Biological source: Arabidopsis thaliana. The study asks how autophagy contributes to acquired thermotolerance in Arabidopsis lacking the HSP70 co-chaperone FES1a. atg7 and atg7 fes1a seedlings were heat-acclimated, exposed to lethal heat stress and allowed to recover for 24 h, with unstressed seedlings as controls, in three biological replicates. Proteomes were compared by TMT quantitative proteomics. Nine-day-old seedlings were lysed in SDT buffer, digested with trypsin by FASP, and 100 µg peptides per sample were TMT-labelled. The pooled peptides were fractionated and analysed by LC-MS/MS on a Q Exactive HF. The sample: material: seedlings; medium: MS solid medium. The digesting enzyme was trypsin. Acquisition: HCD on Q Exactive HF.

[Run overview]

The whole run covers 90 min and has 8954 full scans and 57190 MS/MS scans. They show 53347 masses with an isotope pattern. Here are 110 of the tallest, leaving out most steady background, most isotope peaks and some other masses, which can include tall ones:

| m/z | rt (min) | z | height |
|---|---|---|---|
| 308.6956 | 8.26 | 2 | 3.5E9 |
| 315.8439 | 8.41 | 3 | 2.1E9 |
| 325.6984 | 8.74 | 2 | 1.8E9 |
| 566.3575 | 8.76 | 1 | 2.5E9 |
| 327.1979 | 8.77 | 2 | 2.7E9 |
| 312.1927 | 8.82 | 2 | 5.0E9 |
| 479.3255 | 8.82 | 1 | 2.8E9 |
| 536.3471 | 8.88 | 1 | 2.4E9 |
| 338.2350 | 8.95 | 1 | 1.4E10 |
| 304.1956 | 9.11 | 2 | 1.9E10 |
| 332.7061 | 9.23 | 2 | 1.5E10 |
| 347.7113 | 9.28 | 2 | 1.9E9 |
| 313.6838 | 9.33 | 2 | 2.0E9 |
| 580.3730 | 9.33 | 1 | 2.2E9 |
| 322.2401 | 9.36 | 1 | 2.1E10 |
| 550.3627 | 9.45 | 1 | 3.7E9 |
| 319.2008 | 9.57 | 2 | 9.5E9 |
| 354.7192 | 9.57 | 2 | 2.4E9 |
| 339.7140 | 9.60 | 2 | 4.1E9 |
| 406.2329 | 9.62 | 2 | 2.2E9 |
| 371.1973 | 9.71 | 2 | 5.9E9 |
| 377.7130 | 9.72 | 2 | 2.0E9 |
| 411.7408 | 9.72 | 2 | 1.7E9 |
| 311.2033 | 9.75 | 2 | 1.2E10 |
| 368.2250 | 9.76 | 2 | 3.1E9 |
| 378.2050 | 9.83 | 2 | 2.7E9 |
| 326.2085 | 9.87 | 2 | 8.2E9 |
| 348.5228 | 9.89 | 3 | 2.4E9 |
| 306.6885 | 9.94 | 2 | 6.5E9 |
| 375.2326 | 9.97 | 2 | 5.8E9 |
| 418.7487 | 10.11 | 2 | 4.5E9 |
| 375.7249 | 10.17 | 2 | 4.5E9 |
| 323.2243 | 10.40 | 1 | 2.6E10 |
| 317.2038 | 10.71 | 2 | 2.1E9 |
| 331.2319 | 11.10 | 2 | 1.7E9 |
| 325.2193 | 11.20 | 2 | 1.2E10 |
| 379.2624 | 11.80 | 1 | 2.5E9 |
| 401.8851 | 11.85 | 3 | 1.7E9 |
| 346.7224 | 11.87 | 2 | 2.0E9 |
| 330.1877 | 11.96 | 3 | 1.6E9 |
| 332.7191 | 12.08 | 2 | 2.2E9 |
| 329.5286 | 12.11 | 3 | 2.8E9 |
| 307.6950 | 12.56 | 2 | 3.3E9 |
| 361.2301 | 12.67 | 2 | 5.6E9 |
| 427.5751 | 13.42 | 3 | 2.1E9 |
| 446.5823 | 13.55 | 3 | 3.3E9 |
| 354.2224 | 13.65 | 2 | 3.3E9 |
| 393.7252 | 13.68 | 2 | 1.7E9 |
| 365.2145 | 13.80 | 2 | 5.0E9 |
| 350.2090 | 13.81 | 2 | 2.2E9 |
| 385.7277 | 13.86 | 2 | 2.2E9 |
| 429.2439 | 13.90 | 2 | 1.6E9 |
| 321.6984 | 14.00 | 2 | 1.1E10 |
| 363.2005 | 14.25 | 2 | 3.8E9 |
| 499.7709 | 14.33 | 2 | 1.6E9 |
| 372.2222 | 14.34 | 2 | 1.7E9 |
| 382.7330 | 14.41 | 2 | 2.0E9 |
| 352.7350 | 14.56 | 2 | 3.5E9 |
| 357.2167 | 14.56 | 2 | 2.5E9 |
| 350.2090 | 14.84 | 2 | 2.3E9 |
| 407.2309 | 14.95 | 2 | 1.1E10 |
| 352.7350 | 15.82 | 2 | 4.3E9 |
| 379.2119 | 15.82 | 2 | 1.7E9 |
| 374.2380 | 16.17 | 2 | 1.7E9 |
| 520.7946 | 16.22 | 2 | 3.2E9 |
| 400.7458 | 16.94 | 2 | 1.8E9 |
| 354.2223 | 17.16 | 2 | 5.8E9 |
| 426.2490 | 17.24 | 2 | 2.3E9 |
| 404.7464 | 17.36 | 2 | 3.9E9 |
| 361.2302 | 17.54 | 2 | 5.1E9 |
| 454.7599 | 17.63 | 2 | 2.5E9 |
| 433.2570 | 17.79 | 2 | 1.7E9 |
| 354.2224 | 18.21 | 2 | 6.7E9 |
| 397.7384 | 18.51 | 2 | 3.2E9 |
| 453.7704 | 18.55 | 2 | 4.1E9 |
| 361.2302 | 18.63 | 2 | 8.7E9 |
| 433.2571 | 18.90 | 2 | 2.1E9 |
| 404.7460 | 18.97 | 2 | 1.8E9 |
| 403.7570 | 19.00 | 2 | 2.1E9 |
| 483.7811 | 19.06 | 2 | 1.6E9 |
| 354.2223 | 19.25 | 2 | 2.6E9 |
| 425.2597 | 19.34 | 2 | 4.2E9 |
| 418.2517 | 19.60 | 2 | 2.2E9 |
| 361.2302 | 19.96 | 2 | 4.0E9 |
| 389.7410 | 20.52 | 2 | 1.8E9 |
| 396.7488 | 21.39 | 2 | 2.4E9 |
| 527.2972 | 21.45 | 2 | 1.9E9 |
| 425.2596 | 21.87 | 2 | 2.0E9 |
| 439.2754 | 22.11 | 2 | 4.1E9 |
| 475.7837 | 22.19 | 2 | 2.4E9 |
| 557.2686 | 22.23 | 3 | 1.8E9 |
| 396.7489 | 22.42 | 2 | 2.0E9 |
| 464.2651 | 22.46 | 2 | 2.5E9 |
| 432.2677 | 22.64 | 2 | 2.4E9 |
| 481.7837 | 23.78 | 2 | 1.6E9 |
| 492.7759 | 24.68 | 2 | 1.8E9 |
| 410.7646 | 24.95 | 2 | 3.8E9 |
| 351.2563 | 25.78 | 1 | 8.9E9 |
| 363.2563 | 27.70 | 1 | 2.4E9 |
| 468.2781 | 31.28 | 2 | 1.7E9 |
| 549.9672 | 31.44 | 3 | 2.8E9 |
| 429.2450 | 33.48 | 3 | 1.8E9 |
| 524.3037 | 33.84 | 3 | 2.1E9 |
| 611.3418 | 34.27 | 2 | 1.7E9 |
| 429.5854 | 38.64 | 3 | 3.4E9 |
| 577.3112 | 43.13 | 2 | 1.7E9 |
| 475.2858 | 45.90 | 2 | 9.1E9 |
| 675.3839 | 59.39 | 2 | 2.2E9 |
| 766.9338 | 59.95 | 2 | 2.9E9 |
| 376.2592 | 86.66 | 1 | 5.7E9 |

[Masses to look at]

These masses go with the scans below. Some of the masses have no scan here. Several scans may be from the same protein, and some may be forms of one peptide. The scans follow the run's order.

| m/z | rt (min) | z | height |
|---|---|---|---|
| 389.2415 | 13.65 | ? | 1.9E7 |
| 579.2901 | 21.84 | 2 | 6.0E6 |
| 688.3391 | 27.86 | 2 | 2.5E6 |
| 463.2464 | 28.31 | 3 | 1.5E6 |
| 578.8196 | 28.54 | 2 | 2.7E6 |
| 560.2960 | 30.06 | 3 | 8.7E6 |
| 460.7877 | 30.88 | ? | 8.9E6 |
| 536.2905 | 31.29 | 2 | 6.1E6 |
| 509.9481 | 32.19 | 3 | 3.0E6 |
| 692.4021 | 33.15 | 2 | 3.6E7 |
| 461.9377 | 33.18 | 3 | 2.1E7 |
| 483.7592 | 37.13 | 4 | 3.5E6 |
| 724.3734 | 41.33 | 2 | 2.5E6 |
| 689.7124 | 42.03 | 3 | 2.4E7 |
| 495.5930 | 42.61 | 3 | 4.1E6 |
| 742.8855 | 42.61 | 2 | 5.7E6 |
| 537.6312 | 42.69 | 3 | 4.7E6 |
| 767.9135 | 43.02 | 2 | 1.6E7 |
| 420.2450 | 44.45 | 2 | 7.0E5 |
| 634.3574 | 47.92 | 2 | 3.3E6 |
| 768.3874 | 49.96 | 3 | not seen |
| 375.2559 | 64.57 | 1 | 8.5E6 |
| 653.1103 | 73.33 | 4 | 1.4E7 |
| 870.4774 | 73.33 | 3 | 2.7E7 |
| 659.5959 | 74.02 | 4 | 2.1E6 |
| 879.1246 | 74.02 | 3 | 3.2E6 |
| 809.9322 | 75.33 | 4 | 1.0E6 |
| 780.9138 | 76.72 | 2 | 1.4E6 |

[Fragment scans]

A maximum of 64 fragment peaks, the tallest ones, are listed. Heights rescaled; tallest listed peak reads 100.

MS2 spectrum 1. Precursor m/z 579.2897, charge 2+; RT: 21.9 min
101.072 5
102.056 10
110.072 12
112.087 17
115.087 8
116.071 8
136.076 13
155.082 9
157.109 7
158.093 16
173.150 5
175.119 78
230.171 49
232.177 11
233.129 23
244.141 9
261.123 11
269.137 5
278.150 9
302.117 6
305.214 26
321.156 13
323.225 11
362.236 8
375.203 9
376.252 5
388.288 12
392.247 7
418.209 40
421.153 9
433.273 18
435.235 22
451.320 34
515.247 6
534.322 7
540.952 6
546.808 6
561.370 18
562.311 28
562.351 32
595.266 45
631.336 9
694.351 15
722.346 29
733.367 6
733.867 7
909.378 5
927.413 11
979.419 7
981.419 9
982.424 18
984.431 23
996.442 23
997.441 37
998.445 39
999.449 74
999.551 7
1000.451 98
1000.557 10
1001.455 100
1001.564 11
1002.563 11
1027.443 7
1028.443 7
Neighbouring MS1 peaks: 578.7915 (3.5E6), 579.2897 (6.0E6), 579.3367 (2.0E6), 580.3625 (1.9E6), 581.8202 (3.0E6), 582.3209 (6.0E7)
Candidate: [TMTpro]-GAEC[Carbamidomethyl]PYR picked at isotope +1
How sure: 0.98
Ions assigned:
  102.06 Imm-E
  112.09 Imm-R-NH3
  136.08 Imm-Y
  157.11 y1-H2O
  158.09 y1-NH3
  175.12 y1
  305.21 tag ion
  321.16 y2-NH3
  362.24 b1
  418.21 y3-NH3
  421.15 internal-C[Carbamidomethyl]PY
  433.27 b2
  435.24 y3
  534.32 a3
  562.31 b3
  595.27 y4
  694.35 a4
  722.35 b4

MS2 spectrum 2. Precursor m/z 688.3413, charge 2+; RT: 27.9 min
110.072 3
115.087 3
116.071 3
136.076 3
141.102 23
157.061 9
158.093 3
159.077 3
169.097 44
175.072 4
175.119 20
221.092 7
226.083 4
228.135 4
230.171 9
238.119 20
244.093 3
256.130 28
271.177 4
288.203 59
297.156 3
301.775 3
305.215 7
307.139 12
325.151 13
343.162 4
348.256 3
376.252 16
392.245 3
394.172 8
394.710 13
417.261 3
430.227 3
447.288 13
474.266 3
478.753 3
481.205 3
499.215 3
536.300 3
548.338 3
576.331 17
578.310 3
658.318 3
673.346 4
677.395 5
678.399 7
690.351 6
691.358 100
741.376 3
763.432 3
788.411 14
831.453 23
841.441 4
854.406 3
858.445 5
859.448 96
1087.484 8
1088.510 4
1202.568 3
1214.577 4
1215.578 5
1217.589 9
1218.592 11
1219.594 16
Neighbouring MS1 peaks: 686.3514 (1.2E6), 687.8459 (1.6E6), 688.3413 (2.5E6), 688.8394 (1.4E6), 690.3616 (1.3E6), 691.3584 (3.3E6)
Candidate: [TMTpro]-SEGYSGSDIR picked at isotope +1
How sure: 0.70
Ions assigned:
  136.08 Imm-Y
  158.09 y1-NH3
  175.12 y1
  271.18 y2-NH3
  288.20 y2
  305.22 tag ion
  392.25 b1
  578.31 b3
  741.38 b4
  854.41 y8
  1087.48 b8

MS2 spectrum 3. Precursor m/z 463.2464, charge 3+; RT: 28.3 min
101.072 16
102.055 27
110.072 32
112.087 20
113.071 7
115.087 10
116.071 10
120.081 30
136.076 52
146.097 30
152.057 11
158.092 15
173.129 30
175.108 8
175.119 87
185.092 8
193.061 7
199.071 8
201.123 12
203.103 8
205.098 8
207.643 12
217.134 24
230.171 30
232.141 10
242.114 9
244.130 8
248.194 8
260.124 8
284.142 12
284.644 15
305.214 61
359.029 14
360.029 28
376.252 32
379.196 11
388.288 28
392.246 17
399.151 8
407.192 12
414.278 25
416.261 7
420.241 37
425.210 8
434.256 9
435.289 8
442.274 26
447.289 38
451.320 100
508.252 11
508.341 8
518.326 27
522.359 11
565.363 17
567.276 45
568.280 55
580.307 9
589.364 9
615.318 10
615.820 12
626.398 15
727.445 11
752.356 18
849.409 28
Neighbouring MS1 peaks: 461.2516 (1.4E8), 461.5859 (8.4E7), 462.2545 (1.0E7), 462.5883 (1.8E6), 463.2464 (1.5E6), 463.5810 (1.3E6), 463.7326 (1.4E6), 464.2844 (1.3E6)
Candidate: [TMTpro]-HPPGDEIYR
How sure: 0.98
Ions assigned:
  102.06 Imm-E
  110.07 Imm-H
  112.09 Imm-R-NH3
  136.08 Imm-Y
  158.09 y1-NH3
  175.12 y1
  305.21 tag ion
  399.15 internal-PGDE
  414.28 a1
  425.21 y7++
  442.27 b1
  580.31 y4
  752.36 y6
  849.41 y7

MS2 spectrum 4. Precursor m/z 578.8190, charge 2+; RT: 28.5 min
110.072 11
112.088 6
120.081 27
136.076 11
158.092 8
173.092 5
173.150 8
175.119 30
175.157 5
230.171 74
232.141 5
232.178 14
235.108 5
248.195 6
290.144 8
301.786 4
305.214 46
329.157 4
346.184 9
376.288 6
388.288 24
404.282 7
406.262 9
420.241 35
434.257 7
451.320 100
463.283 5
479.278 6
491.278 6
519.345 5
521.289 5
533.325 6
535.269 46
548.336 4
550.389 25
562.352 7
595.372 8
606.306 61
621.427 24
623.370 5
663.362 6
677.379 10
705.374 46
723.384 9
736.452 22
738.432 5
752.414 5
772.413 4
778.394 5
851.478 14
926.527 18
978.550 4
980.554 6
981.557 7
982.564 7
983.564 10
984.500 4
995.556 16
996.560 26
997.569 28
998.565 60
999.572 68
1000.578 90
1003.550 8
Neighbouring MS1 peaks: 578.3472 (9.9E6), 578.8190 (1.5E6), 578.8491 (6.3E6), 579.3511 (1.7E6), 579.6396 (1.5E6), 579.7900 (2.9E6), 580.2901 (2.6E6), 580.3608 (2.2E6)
Candidate: [TMTpro]-TIYENGR
How sure: 0.90
Ions assigned:
  112.09 Imm-R-NH3
  136.08 Imm-Y
  158.09 y1-NH3
  175.12 y1
  232.14 y2
  305.21 tag ion
  329.16 y3-NH3
  346.18 y3
  406.26 b1
  519.35 b2

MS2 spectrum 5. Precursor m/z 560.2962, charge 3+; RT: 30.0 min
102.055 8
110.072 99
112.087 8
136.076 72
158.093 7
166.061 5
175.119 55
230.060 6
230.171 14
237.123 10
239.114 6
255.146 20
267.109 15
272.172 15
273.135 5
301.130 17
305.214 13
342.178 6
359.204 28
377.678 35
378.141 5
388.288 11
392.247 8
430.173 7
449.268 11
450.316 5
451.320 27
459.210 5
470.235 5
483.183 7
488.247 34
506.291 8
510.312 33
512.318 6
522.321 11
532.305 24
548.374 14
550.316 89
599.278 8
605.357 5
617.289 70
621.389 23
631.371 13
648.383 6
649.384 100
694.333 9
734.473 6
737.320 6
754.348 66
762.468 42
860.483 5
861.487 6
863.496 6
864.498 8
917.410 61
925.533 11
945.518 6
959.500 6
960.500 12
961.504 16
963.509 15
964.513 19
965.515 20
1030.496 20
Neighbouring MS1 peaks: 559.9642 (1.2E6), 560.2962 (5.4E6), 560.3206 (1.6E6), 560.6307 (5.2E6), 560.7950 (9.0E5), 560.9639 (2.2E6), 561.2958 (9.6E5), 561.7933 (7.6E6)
Candidate: [TMTpro]-SGTVIYHEESPR
How sure: 0.99
Ions assigned:
  102.06 Imm-E
  110.07 Imm-H
  112.09 Imm-R-NH3
  136.08 Imm-Y
  158.09 y1-NH3
  175.12 y1
  239.11 internal-HE-CO
  255.15 y2-NH3
  267.11 internal-HE
  272.17 y2
  273.14 internal-YH-CO
  301.13 internal-YH
  305.21 tag ion
  342.18 y3-NH3
  359.20 y3
  377.68 y6++
  392.25 b1
  430.17 internal-YHE
  449.27 b2
  459.21 y7++
  470.24 y4-H2O
  483.18 internal-HEES
  488.25 y4
  522.32 a3
  532.31 b3-H2O
  550.32 b3
  599.28 y5-H2O
  617.29 y5
  621.39 a4
  631.37 b4-H2O
  649.38 b4
  734.47 a5
  737.32 y6-NH3
  754.35 y6
  762.47 b5
  917.41 y7
  925.53 b6
  1030.50 y8

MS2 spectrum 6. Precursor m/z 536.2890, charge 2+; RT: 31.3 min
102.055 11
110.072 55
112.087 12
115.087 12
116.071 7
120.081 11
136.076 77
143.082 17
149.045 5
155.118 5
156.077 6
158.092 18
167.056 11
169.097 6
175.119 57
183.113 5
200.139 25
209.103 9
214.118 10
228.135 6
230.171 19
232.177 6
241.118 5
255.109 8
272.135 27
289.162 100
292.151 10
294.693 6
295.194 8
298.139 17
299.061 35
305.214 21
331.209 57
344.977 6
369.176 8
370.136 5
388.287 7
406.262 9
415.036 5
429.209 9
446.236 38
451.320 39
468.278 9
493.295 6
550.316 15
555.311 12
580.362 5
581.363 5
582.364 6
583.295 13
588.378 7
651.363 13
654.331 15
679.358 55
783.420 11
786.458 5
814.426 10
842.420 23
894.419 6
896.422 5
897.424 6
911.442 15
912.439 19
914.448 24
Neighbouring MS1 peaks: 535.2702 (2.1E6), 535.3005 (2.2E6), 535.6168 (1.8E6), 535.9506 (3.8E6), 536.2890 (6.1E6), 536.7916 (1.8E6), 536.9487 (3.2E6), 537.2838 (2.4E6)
Candidate: not identified

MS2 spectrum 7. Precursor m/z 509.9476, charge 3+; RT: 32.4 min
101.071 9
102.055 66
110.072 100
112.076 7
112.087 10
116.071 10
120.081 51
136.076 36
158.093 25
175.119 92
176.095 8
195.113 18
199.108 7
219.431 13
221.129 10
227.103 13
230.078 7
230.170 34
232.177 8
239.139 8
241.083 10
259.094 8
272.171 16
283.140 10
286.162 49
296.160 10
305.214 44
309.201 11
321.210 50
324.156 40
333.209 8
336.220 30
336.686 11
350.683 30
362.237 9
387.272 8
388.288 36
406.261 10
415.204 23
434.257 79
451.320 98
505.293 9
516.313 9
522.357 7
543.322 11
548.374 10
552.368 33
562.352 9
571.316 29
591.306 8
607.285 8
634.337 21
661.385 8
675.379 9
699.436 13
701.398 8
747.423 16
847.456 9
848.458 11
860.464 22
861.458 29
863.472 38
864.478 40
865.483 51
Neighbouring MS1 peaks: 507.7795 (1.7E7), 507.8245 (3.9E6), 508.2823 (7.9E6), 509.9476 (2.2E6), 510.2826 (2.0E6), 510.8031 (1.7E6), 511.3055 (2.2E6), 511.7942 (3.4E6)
Candidate: [TMTpro]-EHEEFTK[TMTpro]
How sure: 0.99
Ions assigned:
  102.06 Imm-E
  110.07 Imm-H
  120.08 Imm-F
  286.16 b2++
  305.21 tag ion
  350.68 b3++
  406.26 a1
  415.20 b4++
  434.26 b1
  451.32 y1
  543.32 a2
  552.37 y2
  571.32 b2
  699.44 y3

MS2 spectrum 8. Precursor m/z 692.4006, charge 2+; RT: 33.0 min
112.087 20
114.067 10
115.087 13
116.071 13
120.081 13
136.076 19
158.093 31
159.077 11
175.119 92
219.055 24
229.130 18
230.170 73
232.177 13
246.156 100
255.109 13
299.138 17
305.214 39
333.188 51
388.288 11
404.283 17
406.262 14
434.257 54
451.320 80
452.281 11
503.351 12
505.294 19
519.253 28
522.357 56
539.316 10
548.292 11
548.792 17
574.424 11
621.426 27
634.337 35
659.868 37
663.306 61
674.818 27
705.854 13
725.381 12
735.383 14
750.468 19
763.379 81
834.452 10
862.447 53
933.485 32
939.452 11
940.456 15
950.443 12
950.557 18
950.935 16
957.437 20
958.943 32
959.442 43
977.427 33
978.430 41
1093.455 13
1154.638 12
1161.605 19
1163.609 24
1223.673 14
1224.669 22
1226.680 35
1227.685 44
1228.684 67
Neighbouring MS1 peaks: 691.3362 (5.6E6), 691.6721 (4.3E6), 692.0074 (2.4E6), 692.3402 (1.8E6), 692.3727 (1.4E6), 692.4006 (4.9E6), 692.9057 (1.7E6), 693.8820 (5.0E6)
Candidate: [TMTpro]-EAEEVAK[TMTpro]
How sure: 0.99
Ions assigned:
  305.21 tag ion
  406.26 a1
  434.26 b1
  451.32 y1
  505.29 b2
  522.36 y2
  621.43 y3
  634.34 b3
  735.38 a4
  750.47 y4
  763.38 b4
  834.45 a5
  862.45 b5
  933.49 b6
  950.56 y6

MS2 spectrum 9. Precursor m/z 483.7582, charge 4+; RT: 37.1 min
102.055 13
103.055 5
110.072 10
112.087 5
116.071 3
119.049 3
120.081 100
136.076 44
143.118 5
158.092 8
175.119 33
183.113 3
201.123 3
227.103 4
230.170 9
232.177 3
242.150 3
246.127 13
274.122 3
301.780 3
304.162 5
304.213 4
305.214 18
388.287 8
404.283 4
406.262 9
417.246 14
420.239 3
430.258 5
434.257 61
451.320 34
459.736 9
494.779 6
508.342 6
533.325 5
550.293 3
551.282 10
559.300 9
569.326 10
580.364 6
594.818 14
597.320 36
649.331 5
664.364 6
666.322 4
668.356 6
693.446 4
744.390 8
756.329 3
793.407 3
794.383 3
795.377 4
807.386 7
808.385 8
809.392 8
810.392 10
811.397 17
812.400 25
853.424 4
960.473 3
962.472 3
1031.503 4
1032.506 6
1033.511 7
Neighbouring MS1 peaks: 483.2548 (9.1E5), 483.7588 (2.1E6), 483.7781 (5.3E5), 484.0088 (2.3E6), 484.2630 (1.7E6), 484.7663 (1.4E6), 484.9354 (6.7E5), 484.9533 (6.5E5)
Candidate: [TMTpro]-EYFAEEHDRK[TMTpro]
How sure: 0.99
Ions assigned:
  102.06 Imm-E
  110.07 Imm-H
  112.09 Imm-R-NH3
  120.08 Imm-F
  136.08 Imm-Y
  304.21 y2++
  305.21 tag ion
  406.26 a1
  430.26 y4++
  434.26 b1
  451.32 y1
  494.78 y5++
  550.29 y6-H2O++
  559.30 y6++
  569.33 a2
  594.82 y7++
  597.32 b2
  668.36 y8++
  744.39 b3

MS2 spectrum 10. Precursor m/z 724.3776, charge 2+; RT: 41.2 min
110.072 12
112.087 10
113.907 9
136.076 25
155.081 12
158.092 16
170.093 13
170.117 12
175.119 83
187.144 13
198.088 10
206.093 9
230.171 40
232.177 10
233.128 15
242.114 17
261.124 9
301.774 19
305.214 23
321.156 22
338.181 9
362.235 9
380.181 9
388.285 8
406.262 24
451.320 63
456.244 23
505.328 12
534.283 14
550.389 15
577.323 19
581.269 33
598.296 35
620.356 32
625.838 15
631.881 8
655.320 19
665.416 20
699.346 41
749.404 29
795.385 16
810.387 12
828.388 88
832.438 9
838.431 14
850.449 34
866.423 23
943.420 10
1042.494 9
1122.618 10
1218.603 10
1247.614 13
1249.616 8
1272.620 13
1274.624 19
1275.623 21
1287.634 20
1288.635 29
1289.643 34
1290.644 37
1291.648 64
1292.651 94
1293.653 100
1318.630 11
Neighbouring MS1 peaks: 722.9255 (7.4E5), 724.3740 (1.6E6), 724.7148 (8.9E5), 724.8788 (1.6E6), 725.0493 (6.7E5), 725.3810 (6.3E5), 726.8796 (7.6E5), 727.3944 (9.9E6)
Candidate: [TMTpro]-TVDETPYYR
How sure: 0.90
Ions assigned:
  112.09 Imm-R-NH3
  136.08 Imm-Y
  158.09 y1-NH3
  175.12 y1
  305.21 tag ion
  321.16 y2-NH3
  338.18 y2
  406.26 b1
  505.33 b2
  581.27 y4-NH3
  598.30 y4
  620.36 b3
  699.35 y5
  749.40 b4
  810.39 y6-H2O
  828.39 y6
  832.44 b5-H2O
  850.45 b5
  943.42 y7
  1042.49 y8

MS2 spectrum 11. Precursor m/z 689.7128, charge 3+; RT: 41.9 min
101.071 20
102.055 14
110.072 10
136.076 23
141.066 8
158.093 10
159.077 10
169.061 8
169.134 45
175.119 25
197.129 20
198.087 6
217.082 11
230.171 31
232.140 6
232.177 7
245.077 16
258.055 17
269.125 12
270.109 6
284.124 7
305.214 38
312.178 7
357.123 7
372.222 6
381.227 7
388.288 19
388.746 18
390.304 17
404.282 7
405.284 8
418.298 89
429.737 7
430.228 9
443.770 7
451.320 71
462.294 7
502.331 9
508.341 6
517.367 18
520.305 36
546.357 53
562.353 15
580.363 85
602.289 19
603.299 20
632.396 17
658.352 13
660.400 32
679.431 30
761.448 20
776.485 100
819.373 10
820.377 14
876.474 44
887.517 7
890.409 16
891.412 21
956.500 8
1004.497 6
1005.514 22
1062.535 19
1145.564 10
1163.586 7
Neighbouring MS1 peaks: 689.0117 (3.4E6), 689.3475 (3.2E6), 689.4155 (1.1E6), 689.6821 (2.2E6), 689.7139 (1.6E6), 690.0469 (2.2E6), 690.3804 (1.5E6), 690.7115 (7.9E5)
Candidate: [TMTpro]-LQNTDEGTQPVEK[TMTpro]
How sure: 0.99
Ions assigned:
  101.07 Imm-Q
  102.06 Imm-E
  141.07 internal-GT-H2O
  159.08 internal-GT
  169.13 internal-PV-CO
  197.13 internal-PV
  217.08 internal-TD
  245.08 internal-DE
  305.21 tag ion
  388.75 y4++
  390.30 a1
  418.30 b1
  443.77 y5-H2O++
  451.32 y1
  546.36 b2
  562.35 y2-H2O
  580.36 y2
  660.40 b3
  679.43 y3
  761.45 b4
  776.49 y4
  876.47 b5
  887.52 y5-NH3
  1005.51 b6
  1062.54 b7
  1163.59 b8
Likely co-fragmented peptide: [TMTpro]-IVDGSNGDIATDQYHR, charge 3, m/z 689.01; its peaks: y1 175.12, y2 312.18, b2 517.37, y4 603.30, b3 632.40, y6 819.37, y7 890.41

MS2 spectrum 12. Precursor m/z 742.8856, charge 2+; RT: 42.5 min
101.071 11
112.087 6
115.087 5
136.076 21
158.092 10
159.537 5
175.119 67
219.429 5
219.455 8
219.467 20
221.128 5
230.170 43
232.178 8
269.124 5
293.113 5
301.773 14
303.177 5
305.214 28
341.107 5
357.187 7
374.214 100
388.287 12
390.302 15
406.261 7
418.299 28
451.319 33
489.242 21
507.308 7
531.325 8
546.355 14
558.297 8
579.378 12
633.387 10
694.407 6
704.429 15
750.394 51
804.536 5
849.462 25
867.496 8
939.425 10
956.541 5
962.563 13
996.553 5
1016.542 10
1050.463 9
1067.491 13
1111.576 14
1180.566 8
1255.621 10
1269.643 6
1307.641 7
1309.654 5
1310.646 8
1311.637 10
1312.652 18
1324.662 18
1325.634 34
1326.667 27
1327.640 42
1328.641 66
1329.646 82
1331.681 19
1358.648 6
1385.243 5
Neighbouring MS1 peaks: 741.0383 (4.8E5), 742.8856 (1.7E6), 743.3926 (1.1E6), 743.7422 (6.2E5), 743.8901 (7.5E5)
Candidate: [TMTpro]-LQSAYEDAQR
How sure: 0.99
Ions assigned:
  101.07 Imm-Q
  112.09 Imm-R-NH3
  136.08 Imm-Y
  158.09 y1-NH3
  175.12 y1
  303.18 y2
  305.21 tag ion
  357.19 y3-NH3
  374.21 y3
  390.30 a1
  418.30 b1
  489.24 y4
  546.36 b2
  633.39 b3
  704.43 b4
  867.50 b5
  939.43 y8
  1050.46 y9-NH3
  1067.49 y9
  1111.58 b7
  1310.65 b9

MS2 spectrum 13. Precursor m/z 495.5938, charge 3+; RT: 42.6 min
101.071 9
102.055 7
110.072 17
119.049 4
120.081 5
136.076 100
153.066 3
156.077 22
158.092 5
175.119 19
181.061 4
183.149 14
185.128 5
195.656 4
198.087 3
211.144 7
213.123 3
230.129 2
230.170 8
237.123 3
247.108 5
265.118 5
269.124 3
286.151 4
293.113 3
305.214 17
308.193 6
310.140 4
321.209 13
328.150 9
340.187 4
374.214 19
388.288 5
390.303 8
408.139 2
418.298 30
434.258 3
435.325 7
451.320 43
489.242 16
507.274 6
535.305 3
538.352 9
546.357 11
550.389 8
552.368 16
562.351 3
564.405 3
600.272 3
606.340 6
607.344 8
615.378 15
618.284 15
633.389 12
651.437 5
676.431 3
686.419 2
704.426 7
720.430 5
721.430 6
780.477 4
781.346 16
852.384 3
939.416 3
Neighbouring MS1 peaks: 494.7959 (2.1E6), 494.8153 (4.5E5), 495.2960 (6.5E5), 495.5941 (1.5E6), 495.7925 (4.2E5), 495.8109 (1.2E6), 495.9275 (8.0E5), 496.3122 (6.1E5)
Same neutral mass as scan 12, at another charge and at about the same time. The peaks in common include scan 12's b1, b2, b3, b4, y1, y3, y4 and y8.
Candidate: [TMTpro]-LQSAYEDAQR
How sure: 0.99
Ions assigned:
  101.07 Imm-Q
  102.06 Imm-E
  136.08 Imm-Y
  158.09 y1-NH3
  175.12 y1
  265.12 internal-YE-CO
  286.15 y2-NH3
  293.11 internal-YE
  305.21 tag ion
  374.21 y3
  390.30 a1
  408.14 internal-YED
  418.30 b1
  489.24 y4
  546.36 b2
  600.27 y5-H2O
  615.38 b3-H2O
  618.28 y5
  633.39 b3
  676.43 a4
  686.42 b4-H2O
  704.43 b4
  781.35 y6
  852.38 y7
  939.42 y8

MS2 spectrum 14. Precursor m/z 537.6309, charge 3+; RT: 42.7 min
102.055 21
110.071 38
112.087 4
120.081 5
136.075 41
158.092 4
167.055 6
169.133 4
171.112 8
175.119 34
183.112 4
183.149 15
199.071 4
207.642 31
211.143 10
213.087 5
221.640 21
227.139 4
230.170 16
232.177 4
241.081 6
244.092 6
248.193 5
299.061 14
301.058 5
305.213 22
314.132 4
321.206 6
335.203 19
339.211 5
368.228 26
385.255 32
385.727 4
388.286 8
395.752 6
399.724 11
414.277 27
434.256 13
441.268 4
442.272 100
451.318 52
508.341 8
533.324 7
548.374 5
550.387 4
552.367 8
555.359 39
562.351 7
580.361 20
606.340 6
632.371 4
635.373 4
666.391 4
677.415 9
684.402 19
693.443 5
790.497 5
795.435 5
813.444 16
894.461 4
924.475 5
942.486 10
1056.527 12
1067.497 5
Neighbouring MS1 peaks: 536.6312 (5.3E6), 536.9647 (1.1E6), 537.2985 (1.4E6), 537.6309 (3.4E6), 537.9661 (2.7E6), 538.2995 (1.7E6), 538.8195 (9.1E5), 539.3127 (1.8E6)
Candidate: [TMTpro]-HINEEEGIPLR
How sure: 0.99
Ions assigned:
  102.06 Imm-E
  110.07 Imm-H
  112.09 Imm-R-NH3
  158.09 y1-NH3
  171.11 internal-GI
  175.12 y1
  183.15 internal-IP-CO
  211.14 internal-IP
  221.64 b1++
  244.09 internal-NE
  305.21 tag ion
  335.20 b3++
  368.23 y3-NH3
  385.26 y3
  399.72 b4++
  414.28 a1
  442.27 b1
  555.36 b2
  666.39 y6-H2O
  684.40 y6
  795.44 y7-H2O
  813.44 y7
  924.48 y8-H2O
  942.49 y8
  1056.53 b6

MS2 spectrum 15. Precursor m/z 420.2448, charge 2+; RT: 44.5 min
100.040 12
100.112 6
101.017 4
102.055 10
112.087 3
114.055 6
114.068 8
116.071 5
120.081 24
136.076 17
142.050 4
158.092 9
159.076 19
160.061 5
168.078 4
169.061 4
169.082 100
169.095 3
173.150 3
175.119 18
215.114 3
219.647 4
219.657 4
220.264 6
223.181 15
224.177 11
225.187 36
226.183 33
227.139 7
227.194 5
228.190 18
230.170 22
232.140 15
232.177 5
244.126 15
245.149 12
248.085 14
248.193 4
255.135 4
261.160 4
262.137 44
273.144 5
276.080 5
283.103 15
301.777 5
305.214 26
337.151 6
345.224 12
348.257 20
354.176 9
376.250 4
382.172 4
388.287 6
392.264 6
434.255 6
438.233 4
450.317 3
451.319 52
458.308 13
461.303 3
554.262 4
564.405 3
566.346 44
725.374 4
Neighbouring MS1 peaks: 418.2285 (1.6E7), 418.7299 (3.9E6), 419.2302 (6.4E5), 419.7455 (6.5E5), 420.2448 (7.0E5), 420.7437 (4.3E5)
Candidate: none found

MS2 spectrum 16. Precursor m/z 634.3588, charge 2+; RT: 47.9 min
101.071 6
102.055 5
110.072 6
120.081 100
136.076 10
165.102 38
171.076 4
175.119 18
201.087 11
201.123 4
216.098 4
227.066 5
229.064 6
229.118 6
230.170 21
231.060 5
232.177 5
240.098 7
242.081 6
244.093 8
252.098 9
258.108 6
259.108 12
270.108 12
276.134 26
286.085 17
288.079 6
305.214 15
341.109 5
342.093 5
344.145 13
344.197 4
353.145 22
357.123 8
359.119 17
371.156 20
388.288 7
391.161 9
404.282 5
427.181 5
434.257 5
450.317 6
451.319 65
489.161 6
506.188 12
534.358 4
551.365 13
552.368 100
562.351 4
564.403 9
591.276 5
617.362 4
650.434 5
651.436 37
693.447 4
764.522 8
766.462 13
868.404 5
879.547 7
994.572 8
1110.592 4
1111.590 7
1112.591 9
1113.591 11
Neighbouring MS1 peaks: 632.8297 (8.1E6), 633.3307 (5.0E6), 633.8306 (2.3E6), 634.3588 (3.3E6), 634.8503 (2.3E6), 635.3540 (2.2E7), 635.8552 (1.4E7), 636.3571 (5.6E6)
Candidate: [Acetyl]-ASSTIDVTK[TMTpro]
How sure: 0.99
Ions assigned:
  201.09 b2
  270.11 b3-H2O
  305.21 tag ion
  371.16 b4-H2O
  451.32 y1
  534.36 y2-H2O
  552.37 y2
  651.44 y3
  766.46 y4
  879.55 y5

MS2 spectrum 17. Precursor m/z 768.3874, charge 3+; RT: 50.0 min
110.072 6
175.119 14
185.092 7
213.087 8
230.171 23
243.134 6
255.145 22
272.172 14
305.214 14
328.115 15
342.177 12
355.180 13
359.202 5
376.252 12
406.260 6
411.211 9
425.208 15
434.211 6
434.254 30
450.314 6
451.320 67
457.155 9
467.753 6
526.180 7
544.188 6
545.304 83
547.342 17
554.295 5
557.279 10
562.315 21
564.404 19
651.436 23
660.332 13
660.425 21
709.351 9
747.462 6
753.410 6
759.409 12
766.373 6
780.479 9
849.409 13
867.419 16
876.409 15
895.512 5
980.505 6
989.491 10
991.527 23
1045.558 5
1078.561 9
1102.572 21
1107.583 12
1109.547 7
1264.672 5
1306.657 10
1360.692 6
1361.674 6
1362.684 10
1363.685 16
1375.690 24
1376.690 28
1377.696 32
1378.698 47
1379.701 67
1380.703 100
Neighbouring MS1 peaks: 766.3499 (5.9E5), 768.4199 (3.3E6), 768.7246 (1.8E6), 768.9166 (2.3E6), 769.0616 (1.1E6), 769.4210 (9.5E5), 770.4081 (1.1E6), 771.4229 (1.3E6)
Candidate: [TMTpro]-AGEM[Oxidation]GTLESPDDESIK[TMTpro]
How sure: 0.99
Ions assigned:
  305.21 tag ion
  328.12 internal-PDD
  376.25 b1
  451.32 y1
  457.16 internal-PDDE
  544.19 internal-PDDES
  554.30 y7++
  562.32 b3
  564.40 y2
  651.44 y3
  709.35 b4
  766.37 b5
  780.48 y4
  849.41 b6-H2O
  867.42 b6
  895.51 y5
  980.51 b7
  1107.58 y7
  1109.55 b8
Likely co-fragmented peptide: [TMTpro]-ELISEDSVSPR, charge 2, m/z 768.42; its peaks: y1 175.12, y2 272.17, y3 359.20, y5 545.30, b2 547.34, y6 660.33, b3 660.43, b4 747.46, y8 876.41, y9 989.49, b6 991.53, b7 1078.56, y10 1102.57

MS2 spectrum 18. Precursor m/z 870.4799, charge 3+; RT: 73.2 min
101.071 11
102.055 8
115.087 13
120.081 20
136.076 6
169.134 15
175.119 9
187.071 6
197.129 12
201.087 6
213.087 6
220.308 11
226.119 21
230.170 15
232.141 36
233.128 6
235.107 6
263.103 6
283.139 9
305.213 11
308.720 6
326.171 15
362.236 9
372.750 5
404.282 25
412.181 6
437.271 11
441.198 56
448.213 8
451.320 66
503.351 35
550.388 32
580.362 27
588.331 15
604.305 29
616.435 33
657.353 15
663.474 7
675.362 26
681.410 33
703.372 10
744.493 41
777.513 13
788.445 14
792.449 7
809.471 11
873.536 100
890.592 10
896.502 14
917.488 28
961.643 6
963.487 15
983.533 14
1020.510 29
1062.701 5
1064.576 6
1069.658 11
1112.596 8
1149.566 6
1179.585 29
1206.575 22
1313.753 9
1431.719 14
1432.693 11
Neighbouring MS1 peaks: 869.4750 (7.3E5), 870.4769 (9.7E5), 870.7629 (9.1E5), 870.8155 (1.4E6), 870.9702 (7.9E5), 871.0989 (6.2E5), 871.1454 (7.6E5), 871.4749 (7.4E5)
Candidate: [TMTpro]-VVIQEPVEDLAESSQTEK[TMTpro]
How sure: 0.99
Ions assigned:
  101.07 Imm-Q
  102.06 Imm-E
  305.21 tag ion
  326.17 internal-EPV
  404.28 b1
  441.20 internal-PVED
  451.32 y1
  503.35 b2
  580.36 y2
  616.44 b3
  681.41 y3
  744.49 b4
  792.45 y4-NH3
  809.47 y4
  873.54 b5
  896.50 y5
  983.53 y6
  1069.66 b7

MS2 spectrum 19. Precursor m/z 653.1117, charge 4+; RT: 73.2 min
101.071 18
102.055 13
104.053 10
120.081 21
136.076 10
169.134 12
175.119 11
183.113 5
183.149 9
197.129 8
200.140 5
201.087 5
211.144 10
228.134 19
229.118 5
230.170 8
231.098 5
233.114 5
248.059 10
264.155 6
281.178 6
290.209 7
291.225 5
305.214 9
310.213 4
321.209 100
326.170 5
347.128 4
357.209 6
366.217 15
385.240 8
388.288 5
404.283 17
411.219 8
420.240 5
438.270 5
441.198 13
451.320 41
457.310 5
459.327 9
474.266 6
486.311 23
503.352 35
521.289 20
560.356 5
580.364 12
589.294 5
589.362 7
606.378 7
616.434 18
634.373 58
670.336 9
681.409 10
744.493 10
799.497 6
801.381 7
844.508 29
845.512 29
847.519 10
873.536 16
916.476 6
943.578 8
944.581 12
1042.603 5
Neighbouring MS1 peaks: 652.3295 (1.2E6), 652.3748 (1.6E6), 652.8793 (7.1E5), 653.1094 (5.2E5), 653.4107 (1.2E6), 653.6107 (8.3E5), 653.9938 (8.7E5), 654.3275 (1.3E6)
The same neutral mass as scan 18, in a different charge state and at about the same time. Shared peaks include that scan's b1, b2, b3, b4, b5, y1, y2 and y3.
Candidate: [TMTpro]-VVIQEPVEDLAESSQTEK[TMTpro]
How sure: 0.90
Ions assigned:
  101.07 Imm-Q
  102.06 Imm-E
  305.21 tag ion
  404.28 b1
  451.32 y1
  503.35 b2
  580.36 y2
  616.43 b3
  681.41 y3
  744.49 b4
  873.54 b5

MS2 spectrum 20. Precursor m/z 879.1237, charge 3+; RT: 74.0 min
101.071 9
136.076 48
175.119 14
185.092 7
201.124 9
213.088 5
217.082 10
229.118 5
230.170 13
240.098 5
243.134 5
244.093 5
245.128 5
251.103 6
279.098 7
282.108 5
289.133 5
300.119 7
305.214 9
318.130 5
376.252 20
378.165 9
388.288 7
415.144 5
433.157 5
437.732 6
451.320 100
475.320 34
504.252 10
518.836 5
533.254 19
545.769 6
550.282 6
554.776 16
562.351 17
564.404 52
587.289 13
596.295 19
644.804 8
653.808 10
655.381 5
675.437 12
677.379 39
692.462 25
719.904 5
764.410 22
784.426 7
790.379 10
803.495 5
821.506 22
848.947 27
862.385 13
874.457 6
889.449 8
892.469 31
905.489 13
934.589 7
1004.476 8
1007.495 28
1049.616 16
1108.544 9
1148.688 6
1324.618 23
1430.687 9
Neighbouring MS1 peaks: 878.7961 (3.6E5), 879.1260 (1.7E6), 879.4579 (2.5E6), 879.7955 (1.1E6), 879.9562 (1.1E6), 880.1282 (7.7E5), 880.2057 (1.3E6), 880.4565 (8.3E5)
Candidate: [TMTpro]-AVSDSQDTTDYVDLEQLK[TMTpro]
How sure: 0.99
Ions assigned:
  101.07 Imm-Q
  136.08 Imm-Y
  201.12 internal-DL-CO
  217.08 internal-DT
  229.12 internal-DL
  243.13 internal-LE
  244.09 internal-QD
  251.10 internal-DY-CO
  279.10 internal-DY
  300.12 internal-DTT-H2O
  305.21 tag ion
  318.13 internal-DTT
  376.25 b1
  378.17 internal-DYV
  433.16 internal-DTTD
  451.32 y1
  475.32 b2
  562.35 b3
  564.40 y2
  675.44 y3-NH3
  677.38 b4
  692.46 y3
  764.41 b5
  803.50 y4-H2O
  821.51 y4
  874.46 b6-H2O
  892.47 b6
  934.59 y5
  1007.50 b7
  1049.62 y6
  1108.54 b8
  1148.69 y7
  1324.62 b10

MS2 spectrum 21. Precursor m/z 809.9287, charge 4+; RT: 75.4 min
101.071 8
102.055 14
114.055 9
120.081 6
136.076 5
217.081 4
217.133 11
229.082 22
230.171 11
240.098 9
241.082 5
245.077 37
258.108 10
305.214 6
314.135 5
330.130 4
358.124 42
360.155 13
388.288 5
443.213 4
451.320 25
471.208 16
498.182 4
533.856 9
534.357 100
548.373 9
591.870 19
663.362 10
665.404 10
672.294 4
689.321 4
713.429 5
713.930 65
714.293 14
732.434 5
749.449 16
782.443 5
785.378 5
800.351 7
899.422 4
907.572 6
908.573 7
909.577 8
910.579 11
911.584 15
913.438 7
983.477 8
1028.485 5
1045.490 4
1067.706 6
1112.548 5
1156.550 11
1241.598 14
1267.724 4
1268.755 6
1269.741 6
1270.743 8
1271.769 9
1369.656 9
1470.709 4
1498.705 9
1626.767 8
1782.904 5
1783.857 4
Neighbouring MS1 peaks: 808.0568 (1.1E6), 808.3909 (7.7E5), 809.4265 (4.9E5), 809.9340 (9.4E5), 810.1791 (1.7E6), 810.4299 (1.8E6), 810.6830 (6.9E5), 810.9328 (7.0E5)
Candidate: [Acetyl]-ADEINEIREEQEQLAPFDPSK[TMTpro]K[TMTpro]
How sure: 0.99
Ions assigned:
  101.07 Imm-Q
  102.06 Imm-E
  114.06 b1
  120.08 Imm-F
  217.08 internal-DE-CO
  229.08 b2
  240.10 internal-EQ-H2O
  245.08 internal-DE
  258.11 internal-EQ
  305.21 tag ion
  330.13 a3
  358.12 b3
  360.16 internal-PFD
  443.21 a4
  451.32 y1
  471.21 b4
  534.36 y4++
  591.87 y5++
  665.40 y6++
  713.93 y7++
  714.29 b6
  749.45 y8++
  983.48 b8
  1067.71 y4

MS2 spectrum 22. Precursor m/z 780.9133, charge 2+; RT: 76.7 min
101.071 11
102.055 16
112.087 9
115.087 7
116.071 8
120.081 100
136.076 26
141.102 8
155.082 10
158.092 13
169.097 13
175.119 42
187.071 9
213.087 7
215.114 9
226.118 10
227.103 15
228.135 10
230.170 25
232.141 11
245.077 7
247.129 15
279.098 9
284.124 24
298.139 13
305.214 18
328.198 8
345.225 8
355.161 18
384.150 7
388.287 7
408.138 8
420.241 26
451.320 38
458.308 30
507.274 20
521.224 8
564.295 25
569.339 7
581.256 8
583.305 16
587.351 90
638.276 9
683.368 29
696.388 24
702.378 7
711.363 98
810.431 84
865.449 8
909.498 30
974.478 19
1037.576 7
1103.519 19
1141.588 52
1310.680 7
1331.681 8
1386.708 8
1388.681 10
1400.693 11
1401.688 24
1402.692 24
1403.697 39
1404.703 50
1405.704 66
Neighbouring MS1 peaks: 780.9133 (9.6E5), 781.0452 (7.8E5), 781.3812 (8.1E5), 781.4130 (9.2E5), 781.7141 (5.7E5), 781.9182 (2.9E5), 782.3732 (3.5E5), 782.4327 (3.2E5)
Candidate: [TMTpro]-DYIYDELLGR
How sure: 0.99
Ions assigned:
  102.06 Imm-E
  112.09 Imm-R-NH3
  136.08 Imm-Y
  158.09 y1-NH3
  175.12 y1
  215.11 y2-NH3
  232.14 y2
  305.21 tag ion
  328.20 y3-NH3
  345.23 y3
  408.14 internal-YDE
  420.24 b1
  458.31 y4
  521.22 internal-IYDE
  569.34 y5-H2O
  583.31 b2
  587.35 y5
  696.39 b3
  702.38 y6
  865.45 y7
  974.48 b5
  1103.52 b6
  1141.59 y9
  1386.71 b9

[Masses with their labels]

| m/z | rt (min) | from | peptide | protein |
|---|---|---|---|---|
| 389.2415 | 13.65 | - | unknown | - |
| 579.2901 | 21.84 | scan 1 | [TMTpro]-GAEC[Carbamidomethyl]PYR picked at isotope +1 | At1g07360 |
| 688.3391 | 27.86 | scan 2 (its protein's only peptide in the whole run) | [TMTpro]-SEGYSGSDIR picked at isotope +1 (uncertain) | CCP1, if the peptide is right (rests on one peptide) |
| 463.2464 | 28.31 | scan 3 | [TMTpro]-HPPGDEIYR | HAM1 (or a close relative) |
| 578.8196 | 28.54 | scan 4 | [TMTpro]-TIYENGR | DUF7725 domain-containing protein (A0A178UAS7) |
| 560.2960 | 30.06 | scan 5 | [TMTpro]-SGTVIYHEESPR | GB210 |
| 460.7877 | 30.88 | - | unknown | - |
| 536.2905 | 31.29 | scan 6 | unknown | - |
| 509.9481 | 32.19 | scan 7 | [TMTpro]-EHEEFTK[TMTpro] | HAM1 (or a close relative) |
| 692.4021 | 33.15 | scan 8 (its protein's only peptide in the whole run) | [TMTpro]-EAEEVAK[TMTpro] | At1g24360 (rests on one peptide) |
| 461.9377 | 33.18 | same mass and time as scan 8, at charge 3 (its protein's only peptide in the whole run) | [TMTpro]-EAEEVAK[TMTpro] | At1g24360 (rests on one peptide) |
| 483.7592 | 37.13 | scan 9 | [TMTpro]-EYFAEEHDRK[TMTpro] | At1g07360 |
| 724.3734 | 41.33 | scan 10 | [TMTpro]-TVDETPYYR | GB210 |
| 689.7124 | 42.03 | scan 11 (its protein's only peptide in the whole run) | [TMTpro]-LQNTDEGTQPVEK[TMTpro] | TIC62 (rests on one peptide) |
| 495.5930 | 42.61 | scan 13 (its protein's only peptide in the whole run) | [TMTpro]-LQSAYEDAQR | YTH domain-containing family protein (Q9LNG4) (rests on one peptide) |
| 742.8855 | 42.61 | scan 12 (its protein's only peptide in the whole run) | [TMTpro]-LQSAYEDAQR | YTH domain-containing family protein (Q9LNG4) (rests on one peptide) |
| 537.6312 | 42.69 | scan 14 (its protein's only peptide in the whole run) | [TMTpro]-HINEEEGIPLR | At1g71900 (rests on one peptide) |
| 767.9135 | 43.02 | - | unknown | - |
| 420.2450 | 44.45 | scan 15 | unknown | - |
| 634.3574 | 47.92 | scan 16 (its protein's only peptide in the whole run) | [Acetyl]-ASSTIDVTK[TMTpro] | Ankyrin repeat family protein (Q8GXW8) (rests on one peptide) |
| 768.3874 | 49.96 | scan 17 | [TMTpro]-AGEM[Oxidation]GTLESPDDESIK[TMTpro] | At1g07360 |
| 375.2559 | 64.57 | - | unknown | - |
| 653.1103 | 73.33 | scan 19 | [TMTpro]-VVIQEPVEDLAESSQTEK[TMTpro] | EIF2B |
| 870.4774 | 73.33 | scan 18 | [TMTpro]-VVIQEPVEDLAESSQTEK[TMTpro] | EIF2B |
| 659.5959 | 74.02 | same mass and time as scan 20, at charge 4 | [TMTpro]-AVSDSQDTTDYVDLEQLK[TMTpro] | DUF7725 domain-containing protein (A0A178UAS7) |
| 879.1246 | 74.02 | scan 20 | [TMTpro]-AVSDSQDTTDYVDLEQLK[TMTpro] | DUF7725 domain-containing protein (A0A178UAS7) |
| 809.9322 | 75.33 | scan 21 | [Acetyl]-ADEINEIREEQEQLAPFDPSK[TMTpro]K[TMTpro] | EIF2B |
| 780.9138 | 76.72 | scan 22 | [TMTpro]-DYIYDELLGR | EIF2B |

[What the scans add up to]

- Scans 1, 9 and 17: 3 peptides of Zinc finger CCCH domain-containing protein 4 (At1g07360, Q9LNV5). These scans cover residues 116-125, 174-180 and 213-228 of its 481 residues.
- Scans 3 and 7: 2 peptides of Histone acetyltransferase of the MYST family 1 (HAM1, Q9FLF7). These scans cover residues 164-170 and 229-237 of its 445 residues. Each could also come from a close relative.
- Scans 4 and 20: 2 peptides of DUF7725 domain-containing protein (At5g53620, A0A178UAS7). These scans cover residues 31-48 and 56-62 of its 682 residues.
- Scans 5 and 10: 2 peptides of Nuclear pore complex protein GP210 (GB210, F4KHD8). These scans cover residues 1879-1890 and 1902-1910 of its 1923 residues.
- Scans 18, 19, 21 and 22: 3 peptides of Eukaryotic translation initiation factor 2 subunit beta (EIF2B, Q41969). These scans cover residues 2-23, 29-46 and 115-124 of its 268 residues.